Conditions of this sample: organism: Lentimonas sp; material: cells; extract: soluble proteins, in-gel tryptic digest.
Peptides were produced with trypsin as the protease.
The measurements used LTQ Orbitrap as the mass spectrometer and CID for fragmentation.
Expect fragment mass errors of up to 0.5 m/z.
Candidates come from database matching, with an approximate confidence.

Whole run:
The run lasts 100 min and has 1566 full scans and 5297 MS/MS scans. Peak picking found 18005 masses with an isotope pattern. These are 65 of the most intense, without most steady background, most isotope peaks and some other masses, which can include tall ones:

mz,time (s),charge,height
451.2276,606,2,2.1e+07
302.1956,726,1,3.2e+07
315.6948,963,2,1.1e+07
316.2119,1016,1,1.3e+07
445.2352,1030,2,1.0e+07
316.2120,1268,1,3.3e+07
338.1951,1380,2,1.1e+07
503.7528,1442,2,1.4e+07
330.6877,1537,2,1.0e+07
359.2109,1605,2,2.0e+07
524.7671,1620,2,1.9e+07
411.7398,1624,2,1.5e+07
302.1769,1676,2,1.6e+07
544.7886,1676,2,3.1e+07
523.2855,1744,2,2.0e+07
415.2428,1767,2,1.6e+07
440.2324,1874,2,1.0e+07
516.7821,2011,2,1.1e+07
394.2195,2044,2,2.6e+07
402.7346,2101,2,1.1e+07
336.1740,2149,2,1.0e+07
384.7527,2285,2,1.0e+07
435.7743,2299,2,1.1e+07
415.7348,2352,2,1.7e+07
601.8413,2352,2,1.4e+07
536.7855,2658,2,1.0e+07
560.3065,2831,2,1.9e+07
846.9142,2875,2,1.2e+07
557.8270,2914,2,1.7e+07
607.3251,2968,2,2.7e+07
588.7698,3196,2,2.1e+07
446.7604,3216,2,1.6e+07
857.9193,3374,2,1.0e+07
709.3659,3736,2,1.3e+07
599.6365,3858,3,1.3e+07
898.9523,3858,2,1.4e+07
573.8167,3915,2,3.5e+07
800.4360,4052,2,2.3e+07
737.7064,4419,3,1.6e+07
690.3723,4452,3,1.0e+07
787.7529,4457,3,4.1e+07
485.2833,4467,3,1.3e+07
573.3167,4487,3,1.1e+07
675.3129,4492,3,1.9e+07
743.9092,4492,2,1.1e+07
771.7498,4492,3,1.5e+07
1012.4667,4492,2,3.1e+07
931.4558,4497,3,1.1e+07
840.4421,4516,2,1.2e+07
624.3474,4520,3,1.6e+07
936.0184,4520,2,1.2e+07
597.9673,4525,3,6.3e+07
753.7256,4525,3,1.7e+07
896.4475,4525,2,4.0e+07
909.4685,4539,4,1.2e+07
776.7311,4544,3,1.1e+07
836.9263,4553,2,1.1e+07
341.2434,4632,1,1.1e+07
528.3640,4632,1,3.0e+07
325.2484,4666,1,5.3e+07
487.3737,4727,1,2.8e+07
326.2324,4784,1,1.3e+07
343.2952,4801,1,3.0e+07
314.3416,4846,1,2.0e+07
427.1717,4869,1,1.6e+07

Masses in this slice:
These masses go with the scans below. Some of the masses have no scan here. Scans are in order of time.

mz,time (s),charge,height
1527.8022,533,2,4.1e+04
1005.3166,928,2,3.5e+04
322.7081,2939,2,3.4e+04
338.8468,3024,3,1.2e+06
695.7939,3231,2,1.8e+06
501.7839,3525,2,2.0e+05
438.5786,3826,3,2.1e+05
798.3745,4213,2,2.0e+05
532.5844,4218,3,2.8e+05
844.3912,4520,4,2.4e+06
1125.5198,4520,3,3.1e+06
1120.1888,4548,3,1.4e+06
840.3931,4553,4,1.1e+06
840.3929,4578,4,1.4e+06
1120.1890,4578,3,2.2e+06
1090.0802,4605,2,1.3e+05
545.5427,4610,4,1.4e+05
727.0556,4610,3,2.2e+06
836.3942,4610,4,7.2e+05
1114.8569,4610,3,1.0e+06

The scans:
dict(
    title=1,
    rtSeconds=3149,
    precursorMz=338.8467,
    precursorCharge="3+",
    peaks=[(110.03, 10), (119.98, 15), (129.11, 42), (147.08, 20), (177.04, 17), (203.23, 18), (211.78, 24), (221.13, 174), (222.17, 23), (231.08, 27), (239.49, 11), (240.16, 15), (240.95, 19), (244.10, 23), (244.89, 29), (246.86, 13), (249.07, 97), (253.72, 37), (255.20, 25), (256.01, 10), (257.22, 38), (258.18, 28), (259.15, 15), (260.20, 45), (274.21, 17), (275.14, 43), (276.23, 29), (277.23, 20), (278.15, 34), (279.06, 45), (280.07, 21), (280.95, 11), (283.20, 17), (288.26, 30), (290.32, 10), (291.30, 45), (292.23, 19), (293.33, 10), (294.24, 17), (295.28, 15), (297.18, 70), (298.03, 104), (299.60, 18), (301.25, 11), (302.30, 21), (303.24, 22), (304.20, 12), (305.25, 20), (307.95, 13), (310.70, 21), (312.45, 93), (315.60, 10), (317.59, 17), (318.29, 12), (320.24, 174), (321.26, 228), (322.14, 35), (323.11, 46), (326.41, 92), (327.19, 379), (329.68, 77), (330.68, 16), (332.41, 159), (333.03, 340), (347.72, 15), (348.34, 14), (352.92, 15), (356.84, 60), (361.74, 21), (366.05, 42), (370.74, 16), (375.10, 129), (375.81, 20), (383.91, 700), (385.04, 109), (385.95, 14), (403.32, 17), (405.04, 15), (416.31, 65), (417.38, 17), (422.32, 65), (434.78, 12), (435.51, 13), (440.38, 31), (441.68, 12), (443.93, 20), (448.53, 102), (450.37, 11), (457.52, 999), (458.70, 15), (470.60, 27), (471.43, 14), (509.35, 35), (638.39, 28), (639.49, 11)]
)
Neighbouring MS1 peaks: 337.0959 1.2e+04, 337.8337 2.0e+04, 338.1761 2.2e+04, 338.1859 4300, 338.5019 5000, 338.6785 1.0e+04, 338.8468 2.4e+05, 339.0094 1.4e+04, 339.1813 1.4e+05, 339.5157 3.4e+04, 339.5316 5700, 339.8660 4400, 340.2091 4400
Match: TFKESFQK (99%)
Peaks accounted for: 147.08 = y1, 275.14 = y2, 422.32 = y3, 509.35 = y4, 255.20 = y4++, 638.39 = y5, 383.91 = y6++, 457.52 = y7++, 249.07 = b2, 231.08 = b2-H2O, 221.13 = a2, 333.03 = prec-H2O+++, 639.49 = y5 M+1

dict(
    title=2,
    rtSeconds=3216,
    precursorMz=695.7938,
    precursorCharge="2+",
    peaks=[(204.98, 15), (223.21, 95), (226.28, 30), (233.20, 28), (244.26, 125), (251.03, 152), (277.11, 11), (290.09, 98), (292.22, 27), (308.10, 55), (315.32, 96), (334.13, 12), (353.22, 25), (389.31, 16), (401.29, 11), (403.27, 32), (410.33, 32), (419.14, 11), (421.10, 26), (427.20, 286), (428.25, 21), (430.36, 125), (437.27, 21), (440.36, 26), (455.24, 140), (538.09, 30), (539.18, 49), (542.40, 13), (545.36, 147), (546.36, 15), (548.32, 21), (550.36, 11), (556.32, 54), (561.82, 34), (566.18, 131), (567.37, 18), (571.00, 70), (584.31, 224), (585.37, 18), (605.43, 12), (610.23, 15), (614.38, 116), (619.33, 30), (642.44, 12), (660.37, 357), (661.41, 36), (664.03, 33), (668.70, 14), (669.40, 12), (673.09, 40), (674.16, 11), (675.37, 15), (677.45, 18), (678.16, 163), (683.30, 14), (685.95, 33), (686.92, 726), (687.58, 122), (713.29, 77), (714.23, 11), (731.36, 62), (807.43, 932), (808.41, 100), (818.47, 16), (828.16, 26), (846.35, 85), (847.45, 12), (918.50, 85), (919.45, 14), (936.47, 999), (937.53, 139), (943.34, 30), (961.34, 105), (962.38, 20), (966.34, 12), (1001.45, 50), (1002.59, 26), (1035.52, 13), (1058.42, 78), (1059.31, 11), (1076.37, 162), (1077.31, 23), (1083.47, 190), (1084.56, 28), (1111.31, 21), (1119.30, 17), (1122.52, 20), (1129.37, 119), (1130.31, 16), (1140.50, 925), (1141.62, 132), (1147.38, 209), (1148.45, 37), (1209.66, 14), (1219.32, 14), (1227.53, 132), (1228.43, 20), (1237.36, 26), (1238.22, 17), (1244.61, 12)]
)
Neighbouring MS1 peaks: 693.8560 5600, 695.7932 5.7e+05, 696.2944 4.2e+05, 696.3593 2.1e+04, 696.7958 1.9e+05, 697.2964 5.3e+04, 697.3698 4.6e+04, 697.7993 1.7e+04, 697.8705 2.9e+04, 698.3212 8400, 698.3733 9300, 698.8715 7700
Match: YSGFEFDDDAPK (99%)
Peaks accounted for: 244.26 = y2, 315.32 = y3, 430.36 = y4, 545.36 = y5, 660.37 = y6, 807.43 = y7, 936.47 = y8, 1083.47 = y9, 1140.50 = y10, 571.00 = y10++, 1227.53 = y11, 614.38 = y11++, 251.03 = b2, 308.10 = b3, 455.24 = b4, 584.31 = b5, 731.36 = b6, 846.35 = b7, 961.34 = b8, 1076.37 = b9, 1147.38 = b10, 226.28 = y2-H2O, 918.50 = y8-H2O, 233.20 = b2-H2O, 290.09 = b3-H2O, 437.27 = b4-H2O, 566.18 = b5-H2O, 713.29 = b6-H2O, 943.34 = b8-H2O, 1058.42 = b9-H2O, 1129.37 = b10-H2O, 223.21 = a2, 427.20 = a4, 556.32 = a5, 686.92 = prec-H2O++, 546.36 = y5 M+1, 567.37 = b5-H2O M+1, 585.37 = b5 M+1, 661.41 = y6 M+1, 714.23 = b6-H2O M+1, 808.41 = y7 M+1, 847.45 = b7 M+1, 937.53 = y8 M+1, 962.38 = b8 M+1, 1059.31 = b9-H2O M+1, 1077.31 = b9 M+1, 1084.56 = y9 M+1, 1130.31 = b10-H2O M+1, 1141.62 = y10 M+1, 1148.45 = b10 M+1, 1228.43 = y11 M+1

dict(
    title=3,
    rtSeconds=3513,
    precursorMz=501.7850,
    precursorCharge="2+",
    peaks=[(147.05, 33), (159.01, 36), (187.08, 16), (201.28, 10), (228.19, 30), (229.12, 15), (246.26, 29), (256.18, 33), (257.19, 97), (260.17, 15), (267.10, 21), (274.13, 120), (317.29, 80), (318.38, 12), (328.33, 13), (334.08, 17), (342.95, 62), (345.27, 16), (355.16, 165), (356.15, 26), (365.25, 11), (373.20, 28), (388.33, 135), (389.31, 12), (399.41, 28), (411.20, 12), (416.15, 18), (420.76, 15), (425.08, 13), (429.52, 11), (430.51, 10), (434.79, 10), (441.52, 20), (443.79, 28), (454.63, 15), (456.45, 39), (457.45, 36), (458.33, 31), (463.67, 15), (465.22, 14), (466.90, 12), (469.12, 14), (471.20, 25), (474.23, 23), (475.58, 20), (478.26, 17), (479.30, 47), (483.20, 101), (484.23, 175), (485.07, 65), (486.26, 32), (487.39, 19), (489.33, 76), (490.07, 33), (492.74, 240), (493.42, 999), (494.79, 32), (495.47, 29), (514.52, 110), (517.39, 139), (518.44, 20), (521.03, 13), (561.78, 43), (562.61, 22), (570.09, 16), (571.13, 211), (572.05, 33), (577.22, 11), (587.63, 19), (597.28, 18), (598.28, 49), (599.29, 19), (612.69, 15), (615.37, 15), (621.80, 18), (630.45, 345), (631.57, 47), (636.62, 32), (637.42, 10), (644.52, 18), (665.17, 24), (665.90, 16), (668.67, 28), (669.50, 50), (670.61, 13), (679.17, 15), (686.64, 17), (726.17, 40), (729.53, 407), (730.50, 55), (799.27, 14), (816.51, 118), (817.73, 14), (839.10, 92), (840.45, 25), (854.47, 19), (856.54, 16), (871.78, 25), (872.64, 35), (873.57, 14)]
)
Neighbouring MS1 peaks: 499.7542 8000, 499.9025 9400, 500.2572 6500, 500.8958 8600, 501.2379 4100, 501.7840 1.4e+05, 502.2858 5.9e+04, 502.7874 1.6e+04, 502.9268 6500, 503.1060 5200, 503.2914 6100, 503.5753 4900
Match: WSVIEAGLK (99%)
Peaks accounted for: 317.29 = y3, 388.33 = y4, 517.39 = y5, 630.45 = y6, 729.53 = y7, 816.51 = y8, 274.13 = b2, 373.20 = b3, 256.18 = b2-H2O, 257.19 = b2-NH3, 355.16 = b3-H2O, 246.26 = a2, 492.74 = prec-H2O++, 356.15 = b3-H2O M+1, 389.31 = y4 M+1, 518.44 = y5 M+1, 631.57 = y6 M+1, 730.50 = y7 M+1

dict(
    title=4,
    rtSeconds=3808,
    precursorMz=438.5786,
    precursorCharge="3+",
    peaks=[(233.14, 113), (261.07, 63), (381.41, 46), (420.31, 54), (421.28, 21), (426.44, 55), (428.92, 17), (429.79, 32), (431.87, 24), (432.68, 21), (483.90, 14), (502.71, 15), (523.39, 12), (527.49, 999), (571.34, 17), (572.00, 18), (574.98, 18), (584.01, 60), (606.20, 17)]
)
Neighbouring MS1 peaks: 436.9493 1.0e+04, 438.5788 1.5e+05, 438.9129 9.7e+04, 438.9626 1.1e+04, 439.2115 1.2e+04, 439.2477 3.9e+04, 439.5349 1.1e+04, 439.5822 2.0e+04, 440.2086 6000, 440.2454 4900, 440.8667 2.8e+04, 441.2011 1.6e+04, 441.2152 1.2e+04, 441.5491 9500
Match: FISDVQHVLQK (90%)
Peaks accounted for: 426.44 = y7++, 527.49 = y9++, 584.01 = y10++, 261.07 = b2, 233.14 = a2

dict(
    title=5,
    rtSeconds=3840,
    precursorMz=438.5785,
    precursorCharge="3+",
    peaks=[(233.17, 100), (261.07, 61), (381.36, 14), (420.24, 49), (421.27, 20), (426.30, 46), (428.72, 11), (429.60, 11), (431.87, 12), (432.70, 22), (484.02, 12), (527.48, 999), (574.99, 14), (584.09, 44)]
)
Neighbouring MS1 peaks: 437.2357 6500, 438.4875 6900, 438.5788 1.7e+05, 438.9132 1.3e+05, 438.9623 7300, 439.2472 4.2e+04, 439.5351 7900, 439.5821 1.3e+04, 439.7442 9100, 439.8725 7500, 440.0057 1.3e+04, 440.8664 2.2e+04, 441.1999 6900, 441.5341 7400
The same precursor as scan 4. The peaks in common include that scan's b2, y7++ and y9++.
Match: FISDVQHVLQK (90%)
Peaks accounted for: 426.30 = y7++, 527.48 = y9++, 261.07 = b2, 233.17 = a2, 432.70 = prec-H2O+++

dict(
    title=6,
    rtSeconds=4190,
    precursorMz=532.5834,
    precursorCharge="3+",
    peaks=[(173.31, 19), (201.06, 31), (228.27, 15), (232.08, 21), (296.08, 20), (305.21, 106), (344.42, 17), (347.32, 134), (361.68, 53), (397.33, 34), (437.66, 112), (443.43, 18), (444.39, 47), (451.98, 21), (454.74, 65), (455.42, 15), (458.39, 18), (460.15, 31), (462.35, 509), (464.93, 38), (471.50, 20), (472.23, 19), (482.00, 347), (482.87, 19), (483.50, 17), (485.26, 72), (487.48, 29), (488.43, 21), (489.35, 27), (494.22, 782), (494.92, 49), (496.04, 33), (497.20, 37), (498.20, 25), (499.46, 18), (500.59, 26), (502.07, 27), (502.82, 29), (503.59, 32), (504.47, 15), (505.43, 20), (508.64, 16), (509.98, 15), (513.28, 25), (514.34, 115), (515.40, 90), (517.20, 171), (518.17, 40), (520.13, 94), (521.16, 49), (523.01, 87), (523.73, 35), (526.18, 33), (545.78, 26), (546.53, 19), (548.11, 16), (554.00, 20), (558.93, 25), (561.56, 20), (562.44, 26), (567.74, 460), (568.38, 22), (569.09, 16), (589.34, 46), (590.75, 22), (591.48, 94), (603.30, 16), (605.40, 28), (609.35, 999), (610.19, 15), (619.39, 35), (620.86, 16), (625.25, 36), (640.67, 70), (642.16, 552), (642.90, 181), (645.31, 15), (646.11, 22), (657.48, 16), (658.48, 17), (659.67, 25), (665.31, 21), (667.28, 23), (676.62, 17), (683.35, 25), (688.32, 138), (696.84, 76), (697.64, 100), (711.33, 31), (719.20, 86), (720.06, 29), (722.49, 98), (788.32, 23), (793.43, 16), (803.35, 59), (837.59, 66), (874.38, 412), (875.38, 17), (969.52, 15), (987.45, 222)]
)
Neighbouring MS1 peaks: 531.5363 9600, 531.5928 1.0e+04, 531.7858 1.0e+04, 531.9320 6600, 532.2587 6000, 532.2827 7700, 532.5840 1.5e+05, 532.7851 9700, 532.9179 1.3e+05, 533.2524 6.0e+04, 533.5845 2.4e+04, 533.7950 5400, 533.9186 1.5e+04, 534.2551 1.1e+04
Match: M(ox)LQEAVDALFDN(deam)GR (98%)
Peaks accounted for: 347.32 = y3, 462.35 = y4, 609.35 = y5, 305.21 = y5++, 722.49 = y6, 397.33 = y7++, 454.74 = y8++, 589.34 = b5, 688.32 = b6, 803.35 = b7, 874.38 = b8, 437.66 = b8++, 987.45 = b9, 494.22 = b9++, 567.74 = b10++, 610.19 = y5 M+1, 875.38 = b8 M+1

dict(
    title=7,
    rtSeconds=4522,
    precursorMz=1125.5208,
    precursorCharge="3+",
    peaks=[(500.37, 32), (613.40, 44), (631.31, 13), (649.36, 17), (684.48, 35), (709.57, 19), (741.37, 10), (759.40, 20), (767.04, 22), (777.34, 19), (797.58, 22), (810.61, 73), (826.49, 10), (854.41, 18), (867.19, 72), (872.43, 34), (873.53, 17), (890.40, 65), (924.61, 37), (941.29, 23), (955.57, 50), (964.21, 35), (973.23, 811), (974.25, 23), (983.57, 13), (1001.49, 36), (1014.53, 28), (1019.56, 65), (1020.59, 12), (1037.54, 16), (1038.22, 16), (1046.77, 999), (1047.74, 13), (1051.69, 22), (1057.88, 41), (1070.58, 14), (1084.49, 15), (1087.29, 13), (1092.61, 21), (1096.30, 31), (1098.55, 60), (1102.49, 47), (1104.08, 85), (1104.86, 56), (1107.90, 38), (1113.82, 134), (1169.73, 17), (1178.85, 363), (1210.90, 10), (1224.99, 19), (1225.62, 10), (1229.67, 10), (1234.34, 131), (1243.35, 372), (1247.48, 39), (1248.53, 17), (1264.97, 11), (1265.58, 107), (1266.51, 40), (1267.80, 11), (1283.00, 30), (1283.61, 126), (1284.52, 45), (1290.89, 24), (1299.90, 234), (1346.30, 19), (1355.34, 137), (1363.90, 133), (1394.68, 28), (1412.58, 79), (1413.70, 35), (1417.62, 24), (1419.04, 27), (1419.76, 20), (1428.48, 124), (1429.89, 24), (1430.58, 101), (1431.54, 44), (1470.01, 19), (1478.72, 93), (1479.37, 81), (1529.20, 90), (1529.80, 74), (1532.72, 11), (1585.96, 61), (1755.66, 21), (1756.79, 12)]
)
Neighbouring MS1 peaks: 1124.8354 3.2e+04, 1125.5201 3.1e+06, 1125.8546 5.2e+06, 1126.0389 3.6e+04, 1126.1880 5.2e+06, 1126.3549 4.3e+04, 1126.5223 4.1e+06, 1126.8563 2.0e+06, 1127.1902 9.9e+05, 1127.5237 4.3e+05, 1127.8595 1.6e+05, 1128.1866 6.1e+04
Match: GM(ox)LTTEQLETYFPDLSDEAM(ox)DSALALTHSR (99%)
Peaks accounted for: 500.37 = y4, 613.40 = y5, 684.48 = y6, 797.58 = y7, 955.57 = y9, 1417.62 = y13, 767.04 = y14++, 810.61 = y15++, 924.61 = y17++, 973.23 = y18++, 1046.77 = y19++, 1178.85 = y21++, 1243.35 = y22++, 1299.90 = y23++, 1363.90 = y24++, 1428.48 = y25++, 1478.72 = y26++, 1529.20 = y27++, 1585.96 = y28++, 890.40 = b8, 1019.56 = b9, 1283.61 = b11, 1430.58 = b12, 1755.66 = b15, 1234.34 = y22-H2O++, 872.43 = b8-H2O, 1001.49 = b9-H2O, 1102.49 = b10-H2O, 1265.58 = b11-H2O, 1412.58 = b12-H2O, 873.53 = b8-H2O M+1, 1020.59 = b9 M+1, 1284.52 = b11 M+1, 1431.54 = b12 M+1, 1756.79 = b15 M+1

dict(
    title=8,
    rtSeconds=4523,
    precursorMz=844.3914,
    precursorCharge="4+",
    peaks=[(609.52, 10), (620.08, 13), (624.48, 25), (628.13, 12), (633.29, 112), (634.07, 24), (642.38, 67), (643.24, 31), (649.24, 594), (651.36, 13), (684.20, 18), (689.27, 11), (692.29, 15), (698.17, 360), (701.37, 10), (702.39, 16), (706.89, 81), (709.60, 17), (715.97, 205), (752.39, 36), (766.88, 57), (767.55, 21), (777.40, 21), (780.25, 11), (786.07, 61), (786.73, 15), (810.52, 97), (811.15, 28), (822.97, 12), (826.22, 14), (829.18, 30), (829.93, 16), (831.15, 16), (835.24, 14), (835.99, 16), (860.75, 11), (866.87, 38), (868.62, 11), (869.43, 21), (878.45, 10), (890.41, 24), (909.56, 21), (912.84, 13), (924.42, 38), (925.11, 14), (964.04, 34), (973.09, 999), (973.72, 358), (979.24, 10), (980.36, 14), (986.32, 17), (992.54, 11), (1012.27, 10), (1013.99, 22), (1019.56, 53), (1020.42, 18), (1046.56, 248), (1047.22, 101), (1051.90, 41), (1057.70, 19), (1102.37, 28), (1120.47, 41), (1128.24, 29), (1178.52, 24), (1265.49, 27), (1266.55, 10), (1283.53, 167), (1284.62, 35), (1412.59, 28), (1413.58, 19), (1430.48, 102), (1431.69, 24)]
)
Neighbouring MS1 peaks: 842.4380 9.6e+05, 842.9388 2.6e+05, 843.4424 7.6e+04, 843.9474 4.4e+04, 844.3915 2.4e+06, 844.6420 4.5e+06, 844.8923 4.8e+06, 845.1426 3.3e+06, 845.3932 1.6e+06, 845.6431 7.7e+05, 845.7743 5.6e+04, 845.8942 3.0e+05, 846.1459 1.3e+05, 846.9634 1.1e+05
The same neutral mass as scan 7, in a different charge state and at about the same time. Shared peaks include that scan's b11, b12, y14++, y15++, y17++, y18++, y19++ and y21++.
Match: GM(ox)LTTEQLETYFPDLSDEAM(ox)DSALALTHSR (98%)
Peaks accounted for: 766.88 = y14++, 810.52 = y15++, 924.42 = y17++, 973.09 = y18++, 1046.56 = y19++, 698.17 = y19+++, 1128.24 = y20++, 1178.52 = y21++, 649.24 = b6, 777.40 = b7, 890.41 = b8, 1019.56 = b9, 1120.47 = b10, 1283.53 = b11, 1430.48 = b12, 715.97 = b12++, 964.04 = y18-H2O++, 1102.37 = b10-H2O, 1265.49 = b11-H2O, 1412.59 = b12-H2O, 869.43 = b15-H2O++, 1020.42 = b9 M+1, 1266.55 = b11-H2O M+1, 1284.62 = b11 M+1, 1413.58 = b12-H2O M+1

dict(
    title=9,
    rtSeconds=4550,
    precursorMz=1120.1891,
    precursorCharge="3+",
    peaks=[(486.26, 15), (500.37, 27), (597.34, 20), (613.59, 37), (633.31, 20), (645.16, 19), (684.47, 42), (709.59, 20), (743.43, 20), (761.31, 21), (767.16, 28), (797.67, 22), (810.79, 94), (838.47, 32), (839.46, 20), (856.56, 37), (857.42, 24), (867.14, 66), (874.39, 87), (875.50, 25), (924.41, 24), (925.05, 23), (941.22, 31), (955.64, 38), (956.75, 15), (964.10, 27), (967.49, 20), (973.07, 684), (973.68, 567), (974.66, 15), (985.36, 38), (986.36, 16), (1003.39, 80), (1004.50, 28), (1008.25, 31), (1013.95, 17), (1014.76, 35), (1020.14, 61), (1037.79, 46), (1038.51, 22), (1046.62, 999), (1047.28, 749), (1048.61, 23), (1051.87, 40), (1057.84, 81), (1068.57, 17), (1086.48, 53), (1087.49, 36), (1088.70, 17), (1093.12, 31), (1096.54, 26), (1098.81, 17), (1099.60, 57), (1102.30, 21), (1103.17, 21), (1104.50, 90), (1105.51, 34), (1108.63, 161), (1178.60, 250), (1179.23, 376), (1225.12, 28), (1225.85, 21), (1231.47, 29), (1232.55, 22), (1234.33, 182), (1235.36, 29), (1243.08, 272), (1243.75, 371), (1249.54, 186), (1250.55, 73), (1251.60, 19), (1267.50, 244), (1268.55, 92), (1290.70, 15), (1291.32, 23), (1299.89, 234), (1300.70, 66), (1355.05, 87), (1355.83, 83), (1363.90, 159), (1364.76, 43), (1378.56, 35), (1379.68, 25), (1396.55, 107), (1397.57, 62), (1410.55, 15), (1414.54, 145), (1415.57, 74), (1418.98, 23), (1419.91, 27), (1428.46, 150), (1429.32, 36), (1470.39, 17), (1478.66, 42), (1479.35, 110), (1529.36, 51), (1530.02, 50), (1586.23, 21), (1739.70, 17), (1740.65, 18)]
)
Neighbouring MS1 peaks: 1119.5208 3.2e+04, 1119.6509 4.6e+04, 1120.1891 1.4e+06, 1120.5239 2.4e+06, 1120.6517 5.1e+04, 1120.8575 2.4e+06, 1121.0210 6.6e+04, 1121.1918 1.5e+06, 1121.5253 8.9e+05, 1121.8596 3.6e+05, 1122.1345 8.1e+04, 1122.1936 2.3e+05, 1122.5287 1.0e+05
Against scan 8, the neutral mass is about 15.99 Da lighter. The peaks in common include scan 8's y15++, y17++, y18++, y19++ and y21++. Moved by the same mass: that scan's b6 to 633.31, b7 to 761.31, b8 to 874.39, b9 to 1003.39, b10 to 1104.50.
Match: GMLTTEQLETYFPDLSDEAM(ox)DSALALTHSR (99%)
Peaks accounted for: 500.37 = y4, 684.47 = y6, 955.64 = y9, 810.79 = y15++, 924.41 = y17++, 973.07 = y18++, 1046.62 = y19++, 1178.60 = y21++, 1243.08 = y22++, 1299.89 = y23++, 1363.90 = y24++, 1428.46 = y25++, 1478.66 = y26++, 1529.36 = y27++, 1057.84 = y28+++, 633.31 = b6, 761.31 = b7, 874.39 = b8, 1003.39 = b9, 1104.50 = b10, 1267.50 = b11, 1414.54 = b12, 1739.70 = b15, 1086.48 = b10-H2O, 1249.54 = b11-H2O, 1396.55 = b12-H2O, 1234.33 = y22-H2O++ or y22-NH3++, 1355.05 = y24-NH3++ or y24-H2O++, 875.50 = b8 M+1, 956.75 = y9 M+1, 1004.50 = b9 M+1, 1105.51 = b10 M+1, 1268.55 = b11 M+1, 1415.57 = b12 M+1, 1740.65 = b15 M+1

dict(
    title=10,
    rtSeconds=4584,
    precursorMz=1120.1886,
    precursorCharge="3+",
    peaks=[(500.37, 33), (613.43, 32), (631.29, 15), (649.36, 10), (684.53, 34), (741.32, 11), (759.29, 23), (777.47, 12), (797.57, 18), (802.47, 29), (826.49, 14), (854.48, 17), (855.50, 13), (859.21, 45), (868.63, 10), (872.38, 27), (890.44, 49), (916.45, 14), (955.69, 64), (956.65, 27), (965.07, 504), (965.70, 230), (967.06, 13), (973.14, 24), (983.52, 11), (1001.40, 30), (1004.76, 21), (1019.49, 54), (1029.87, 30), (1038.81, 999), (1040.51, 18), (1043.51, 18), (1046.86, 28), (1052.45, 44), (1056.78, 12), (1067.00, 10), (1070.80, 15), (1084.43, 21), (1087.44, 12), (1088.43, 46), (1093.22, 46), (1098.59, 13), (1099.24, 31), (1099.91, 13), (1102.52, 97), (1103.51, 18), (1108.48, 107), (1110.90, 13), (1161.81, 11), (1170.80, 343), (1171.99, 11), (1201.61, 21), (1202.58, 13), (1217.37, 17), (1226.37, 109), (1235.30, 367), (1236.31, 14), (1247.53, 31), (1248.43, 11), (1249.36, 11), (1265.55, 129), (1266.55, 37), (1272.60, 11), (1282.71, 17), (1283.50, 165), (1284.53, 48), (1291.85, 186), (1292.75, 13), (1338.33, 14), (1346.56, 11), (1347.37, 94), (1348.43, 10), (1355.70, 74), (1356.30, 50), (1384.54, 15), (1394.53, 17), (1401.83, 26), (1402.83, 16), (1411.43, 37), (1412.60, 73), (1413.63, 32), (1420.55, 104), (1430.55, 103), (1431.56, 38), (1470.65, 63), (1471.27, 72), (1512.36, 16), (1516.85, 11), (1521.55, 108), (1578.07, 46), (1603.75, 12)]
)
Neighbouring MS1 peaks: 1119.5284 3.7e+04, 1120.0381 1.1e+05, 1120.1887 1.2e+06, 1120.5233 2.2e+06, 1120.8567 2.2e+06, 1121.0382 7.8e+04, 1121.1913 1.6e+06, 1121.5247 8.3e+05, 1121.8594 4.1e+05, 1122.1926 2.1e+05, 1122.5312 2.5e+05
The same precursor as scan 9. A modification may sit on another residue here, which would move the fragments between the two sites. The peaks in common include that scan's y4, y6 and y9.
Match: GM(ox)LTTEQLETYFPDLSDEAMDSALALTHSR (99%)
Peaks accounted for: 500.37 = y4, 613.43 = y5, 684.53 = y6, 955.69 = y9, 1201.61 = y11, 1401.83 = y13, 802.47 = y15++, 859.21 = y16++, 965.07 = y18++, 1038.81 = y19++, 1170.80 = y21++, 1235.30 = y22++, 1291.85 = y23++, 1355.70 = y24++, 1420.55 = y25++, 1470.65 = y26++, 1521.55 = y27++, 1578.07 = y28++, 890.44 = b8, 1019.49 = b9, 1283.50 = b11, 1226.37 = y22-H2O++, 872.38 = b8-H2O, 1001.40 = b9-H2O, 1102.52 = b10-H2O, 1265.55 = b11-H2O, 1412.60 = b12-H2O, 1430.55 = b12 or b26++, 956.65 = y9 M+1, 1103.51 = b10-H2O M+1, 1202.58 = y11 M+1, 1284.53 = b11 M+1, 1402.83 = y13 M+1

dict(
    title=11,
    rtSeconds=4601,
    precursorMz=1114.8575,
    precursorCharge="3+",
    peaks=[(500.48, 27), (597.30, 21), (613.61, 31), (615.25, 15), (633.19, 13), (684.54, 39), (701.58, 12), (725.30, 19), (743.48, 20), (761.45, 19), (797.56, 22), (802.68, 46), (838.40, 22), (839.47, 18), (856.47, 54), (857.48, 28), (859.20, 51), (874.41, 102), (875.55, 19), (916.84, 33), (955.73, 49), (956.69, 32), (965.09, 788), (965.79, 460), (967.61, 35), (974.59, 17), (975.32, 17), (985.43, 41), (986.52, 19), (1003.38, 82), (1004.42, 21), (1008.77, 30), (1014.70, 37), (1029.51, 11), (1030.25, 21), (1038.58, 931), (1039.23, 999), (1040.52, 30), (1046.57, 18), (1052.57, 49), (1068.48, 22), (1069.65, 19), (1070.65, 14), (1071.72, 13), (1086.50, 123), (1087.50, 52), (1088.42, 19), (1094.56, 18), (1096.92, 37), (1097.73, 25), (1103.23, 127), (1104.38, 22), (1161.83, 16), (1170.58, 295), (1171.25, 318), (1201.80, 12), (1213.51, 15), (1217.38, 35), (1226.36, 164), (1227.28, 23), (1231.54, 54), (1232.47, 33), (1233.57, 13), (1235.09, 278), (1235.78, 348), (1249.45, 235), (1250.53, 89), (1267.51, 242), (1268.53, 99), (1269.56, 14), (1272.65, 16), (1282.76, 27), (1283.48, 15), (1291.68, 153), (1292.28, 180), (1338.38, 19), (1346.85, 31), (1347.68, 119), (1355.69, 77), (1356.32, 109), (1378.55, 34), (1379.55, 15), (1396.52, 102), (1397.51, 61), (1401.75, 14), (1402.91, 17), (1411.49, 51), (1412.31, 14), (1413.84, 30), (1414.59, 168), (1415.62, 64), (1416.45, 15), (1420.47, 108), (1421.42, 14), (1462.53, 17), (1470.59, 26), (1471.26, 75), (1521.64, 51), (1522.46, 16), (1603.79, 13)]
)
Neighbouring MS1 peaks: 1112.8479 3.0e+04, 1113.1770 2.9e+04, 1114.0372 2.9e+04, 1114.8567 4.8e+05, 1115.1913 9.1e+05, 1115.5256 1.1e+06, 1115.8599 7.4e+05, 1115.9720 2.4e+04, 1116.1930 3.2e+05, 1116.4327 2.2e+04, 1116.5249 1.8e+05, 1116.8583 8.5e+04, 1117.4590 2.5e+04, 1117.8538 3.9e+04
Relative to scan 10, this peptide measures about 15.99 Da lighter. The peaks in common include that scan's y18++, y19++, y21++, y22++, y23++, y24++, y25++ and y26++. Moved by the same mass: scan 10's b8 to 874.41, b9 to 1003.38, b11 to 1267.51.
Match: GMLTTEQLETYFPDLSDEAMDSALALTHSR (99%)
Peaks accounted for: 797.56 = y7, 965.09 = y18++, 1038.58 = y19++, 1170.58 = y21++, 1235.09 = y22++, 1291.68 = y23++, 1355.69 = y24++, 1420.47 = y25++, 1470.59 = y26++, 874.41 = b8, 1003.38 = b9, 1267.51 = b11, 1414.59 = b12, 985.43 = b9-H2O, 1086.50 = b10-H2O, 1249.45 = b11-H2O, 1396.52 = b12-H2O, 1226.36 = y22-H2O++ or y22-NH3++, 875.55 = b8 M+1, 986.52 = b9-H2O M+1, 1004.42 = b9 M+1, 1268.53 = b11 M+1, 1415.62 = b12 M+1

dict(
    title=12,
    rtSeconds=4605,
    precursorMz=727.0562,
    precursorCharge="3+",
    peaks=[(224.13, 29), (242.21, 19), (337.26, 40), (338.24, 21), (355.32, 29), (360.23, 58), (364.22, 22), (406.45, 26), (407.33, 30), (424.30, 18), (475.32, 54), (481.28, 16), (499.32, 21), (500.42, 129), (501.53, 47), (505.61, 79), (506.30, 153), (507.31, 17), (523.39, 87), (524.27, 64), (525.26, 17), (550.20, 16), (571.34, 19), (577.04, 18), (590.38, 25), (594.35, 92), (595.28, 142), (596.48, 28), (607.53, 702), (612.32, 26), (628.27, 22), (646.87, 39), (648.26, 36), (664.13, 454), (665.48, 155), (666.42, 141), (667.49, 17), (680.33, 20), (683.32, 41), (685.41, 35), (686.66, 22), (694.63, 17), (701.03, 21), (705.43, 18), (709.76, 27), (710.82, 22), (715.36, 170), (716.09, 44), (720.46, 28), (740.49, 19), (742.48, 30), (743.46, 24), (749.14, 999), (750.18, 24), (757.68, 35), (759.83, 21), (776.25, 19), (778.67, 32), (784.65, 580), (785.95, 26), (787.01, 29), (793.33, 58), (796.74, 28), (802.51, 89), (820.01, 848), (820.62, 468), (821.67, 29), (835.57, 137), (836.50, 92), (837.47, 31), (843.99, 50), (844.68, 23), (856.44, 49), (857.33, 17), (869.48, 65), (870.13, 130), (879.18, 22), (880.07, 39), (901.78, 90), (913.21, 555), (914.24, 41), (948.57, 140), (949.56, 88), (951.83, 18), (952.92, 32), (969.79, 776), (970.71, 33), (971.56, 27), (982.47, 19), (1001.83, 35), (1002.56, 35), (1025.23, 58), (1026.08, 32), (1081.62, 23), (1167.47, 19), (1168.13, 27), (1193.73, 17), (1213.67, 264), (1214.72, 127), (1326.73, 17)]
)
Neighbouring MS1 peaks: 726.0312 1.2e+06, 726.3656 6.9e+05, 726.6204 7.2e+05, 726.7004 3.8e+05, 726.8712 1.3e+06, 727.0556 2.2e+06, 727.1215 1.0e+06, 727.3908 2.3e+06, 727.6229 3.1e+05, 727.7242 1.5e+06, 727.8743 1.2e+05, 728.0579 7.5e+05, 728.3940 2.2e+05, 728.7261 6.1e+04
Match: QLISVAAGLIPFLEHDDANR (99%)
Peaks accounted for: 360.23 = y3, 475.32 = y4, 590.38 = y5, 856.44 = y7, 1213.67 = y10, 607.53 = y10++, 1326.73 = y11, 664.13 = y11++, 720.46 = y12++, 749.14 = y13++, 784.65 = y14++, 820.01 = y15++, 869.48 = y16++, 913.21 = y17++, 969.79 = y18++, 355.32 = b3, 612.32 = b6, 683.32 = b7, 224.13 = b2-H2O, 337.26 = b3-H2O, 594.35 = b6-H2O, 595.28 = b6-NH3, 665.48 = b7-H2O, 835.57 = b9-H2O, 948.57 = b10-H2O, 901.78 = b17-H2O++, 596.48 = b6-NH3 M+1, 857.33 = y7 M+1, 949.56 = b10-H2O M+1, 1214.72 = y10 M+1

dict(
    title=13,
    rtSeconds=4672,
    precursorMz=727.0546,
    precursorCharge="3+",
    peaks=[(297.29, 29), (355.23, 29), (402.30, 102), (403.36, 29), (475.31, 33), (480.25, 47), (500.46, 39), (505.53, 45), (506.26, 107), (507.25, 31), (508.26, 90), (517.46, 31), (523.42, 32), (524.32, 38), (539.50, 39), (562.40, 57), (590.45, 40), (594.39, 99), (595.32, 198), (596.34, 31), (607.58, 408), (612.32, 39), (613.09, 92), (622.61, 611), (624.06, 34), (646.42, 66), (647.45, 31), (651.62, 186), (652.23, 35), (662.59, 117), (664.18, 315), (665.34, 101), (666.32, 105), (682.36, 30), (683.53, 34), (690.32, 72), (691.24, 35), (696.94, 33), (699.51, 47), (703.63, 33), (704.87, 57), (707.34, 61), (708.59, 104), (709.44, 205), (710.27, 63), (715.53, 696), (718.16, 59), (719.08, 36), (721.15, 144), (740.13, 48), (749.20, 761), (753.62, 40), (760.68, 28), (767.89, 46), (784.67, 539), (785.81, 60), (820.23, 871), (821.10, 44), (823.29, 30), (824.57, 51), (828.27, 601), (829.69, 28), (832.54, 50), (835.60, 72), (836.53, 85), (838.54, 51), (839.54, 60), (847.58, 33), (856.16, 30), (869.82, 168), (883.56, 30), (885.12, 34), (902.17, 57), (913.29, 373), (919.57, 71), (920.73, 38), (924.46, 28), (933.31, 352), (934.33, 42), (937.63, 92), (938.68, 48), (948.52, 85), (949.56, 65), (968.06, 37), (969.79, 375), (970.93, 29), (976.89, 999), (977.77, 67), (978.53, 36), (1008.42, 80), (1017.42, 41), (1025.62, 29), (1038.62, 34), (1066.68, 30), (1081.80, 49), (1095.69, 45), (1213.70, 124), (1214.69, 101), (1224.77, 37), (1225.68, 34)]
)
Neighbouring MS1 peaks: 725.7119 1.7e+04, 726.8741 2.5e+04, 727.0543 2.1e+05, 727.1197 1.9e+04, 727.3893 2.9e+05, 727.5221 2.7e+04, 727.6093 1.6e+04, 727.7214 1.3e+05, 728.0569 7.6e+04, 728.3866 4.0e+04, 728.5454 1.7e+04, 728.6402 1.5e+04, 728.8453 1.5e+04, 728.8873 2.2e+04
Same precursor as scan 12. The peaks in common include scan 12's y10++, y11++, y13++, y14++, y15++, y16++, y17++ and y18++.
Match: QLISVAAGLIPFLEHDDANR (99%)
Peaks accounted for: 1213.70 = y10, 607.58 = y10++, 664.18 = y11++, 749.20 = y13++, 784.67 = y14++, 820.23 = y15++, 869.82 = y16++, 913.29 = y17++, 969.79 = y18++, 355.23 = b3, 612.32 = b6, 683.53 = b7, 662.59 = b13++, 709.44 = y6-H2O, 594.39 = b6-H2O, 595.32 = b6-NH3, 666.32 = b7-NH3, 836.53 = b9-NH3, 948.52 = b10-H2O, 596.34 = b6-NH3 M+1, 949.56 = b10-H2O M+1, 1214.69 = y10 M+1

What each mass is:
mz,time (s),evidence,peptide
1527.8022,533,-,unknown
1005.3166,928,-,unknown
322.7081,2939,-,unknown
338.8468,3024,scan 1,TFKESFQK
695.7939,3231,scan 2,YSGFEFDDDAPK
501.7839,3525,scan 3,WSVIEAGLK
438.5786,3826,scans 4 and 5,FISDVQHVLQK
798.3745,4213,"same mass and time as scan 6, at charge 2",M(ox)LQEAVDALFDN(deam)GR
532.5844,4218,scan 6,M(ox)LQEAVDALFDN(deam)GR
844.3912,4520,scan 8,GM(ox)LTTEQLETYFPDLSDEAM(ox)DSALALTHSR
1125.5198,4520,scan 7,GM(ox)LTTEQLETYFPDLSDEAM(ox)DSALALTHSR
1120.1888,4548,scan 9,GMLTTEQLETYFPDLSDEAM(ox)DSALALTHSR
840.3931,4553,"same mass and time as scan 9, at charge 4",GMLTTEQLETYFPDLSDEAM(ox)DSALALTHSR
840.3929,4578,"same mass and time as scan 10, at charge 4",GM(ox)LTTEQLETYFPDLSDEAMDSALALTHSR
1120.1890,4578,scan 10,GM(ox)LTTEQLETYFPDLSDEAMDSALALTHSR
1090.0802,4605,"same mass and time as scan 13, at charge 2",QLISVAAGLIPFLEHDDANR
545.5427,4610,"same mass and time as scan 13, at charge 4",QLISVAAGLIPFLEHDDANR
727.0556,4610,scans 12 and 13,QLISVAAGLIPFLEHDDANR
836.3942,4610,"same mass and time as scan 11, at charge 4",GMLTTEQLETYFPDLSDEAMDSALALTHSR
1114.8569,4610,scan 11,GMLTTEQLETYFPDLSDEAMDSALALTHSR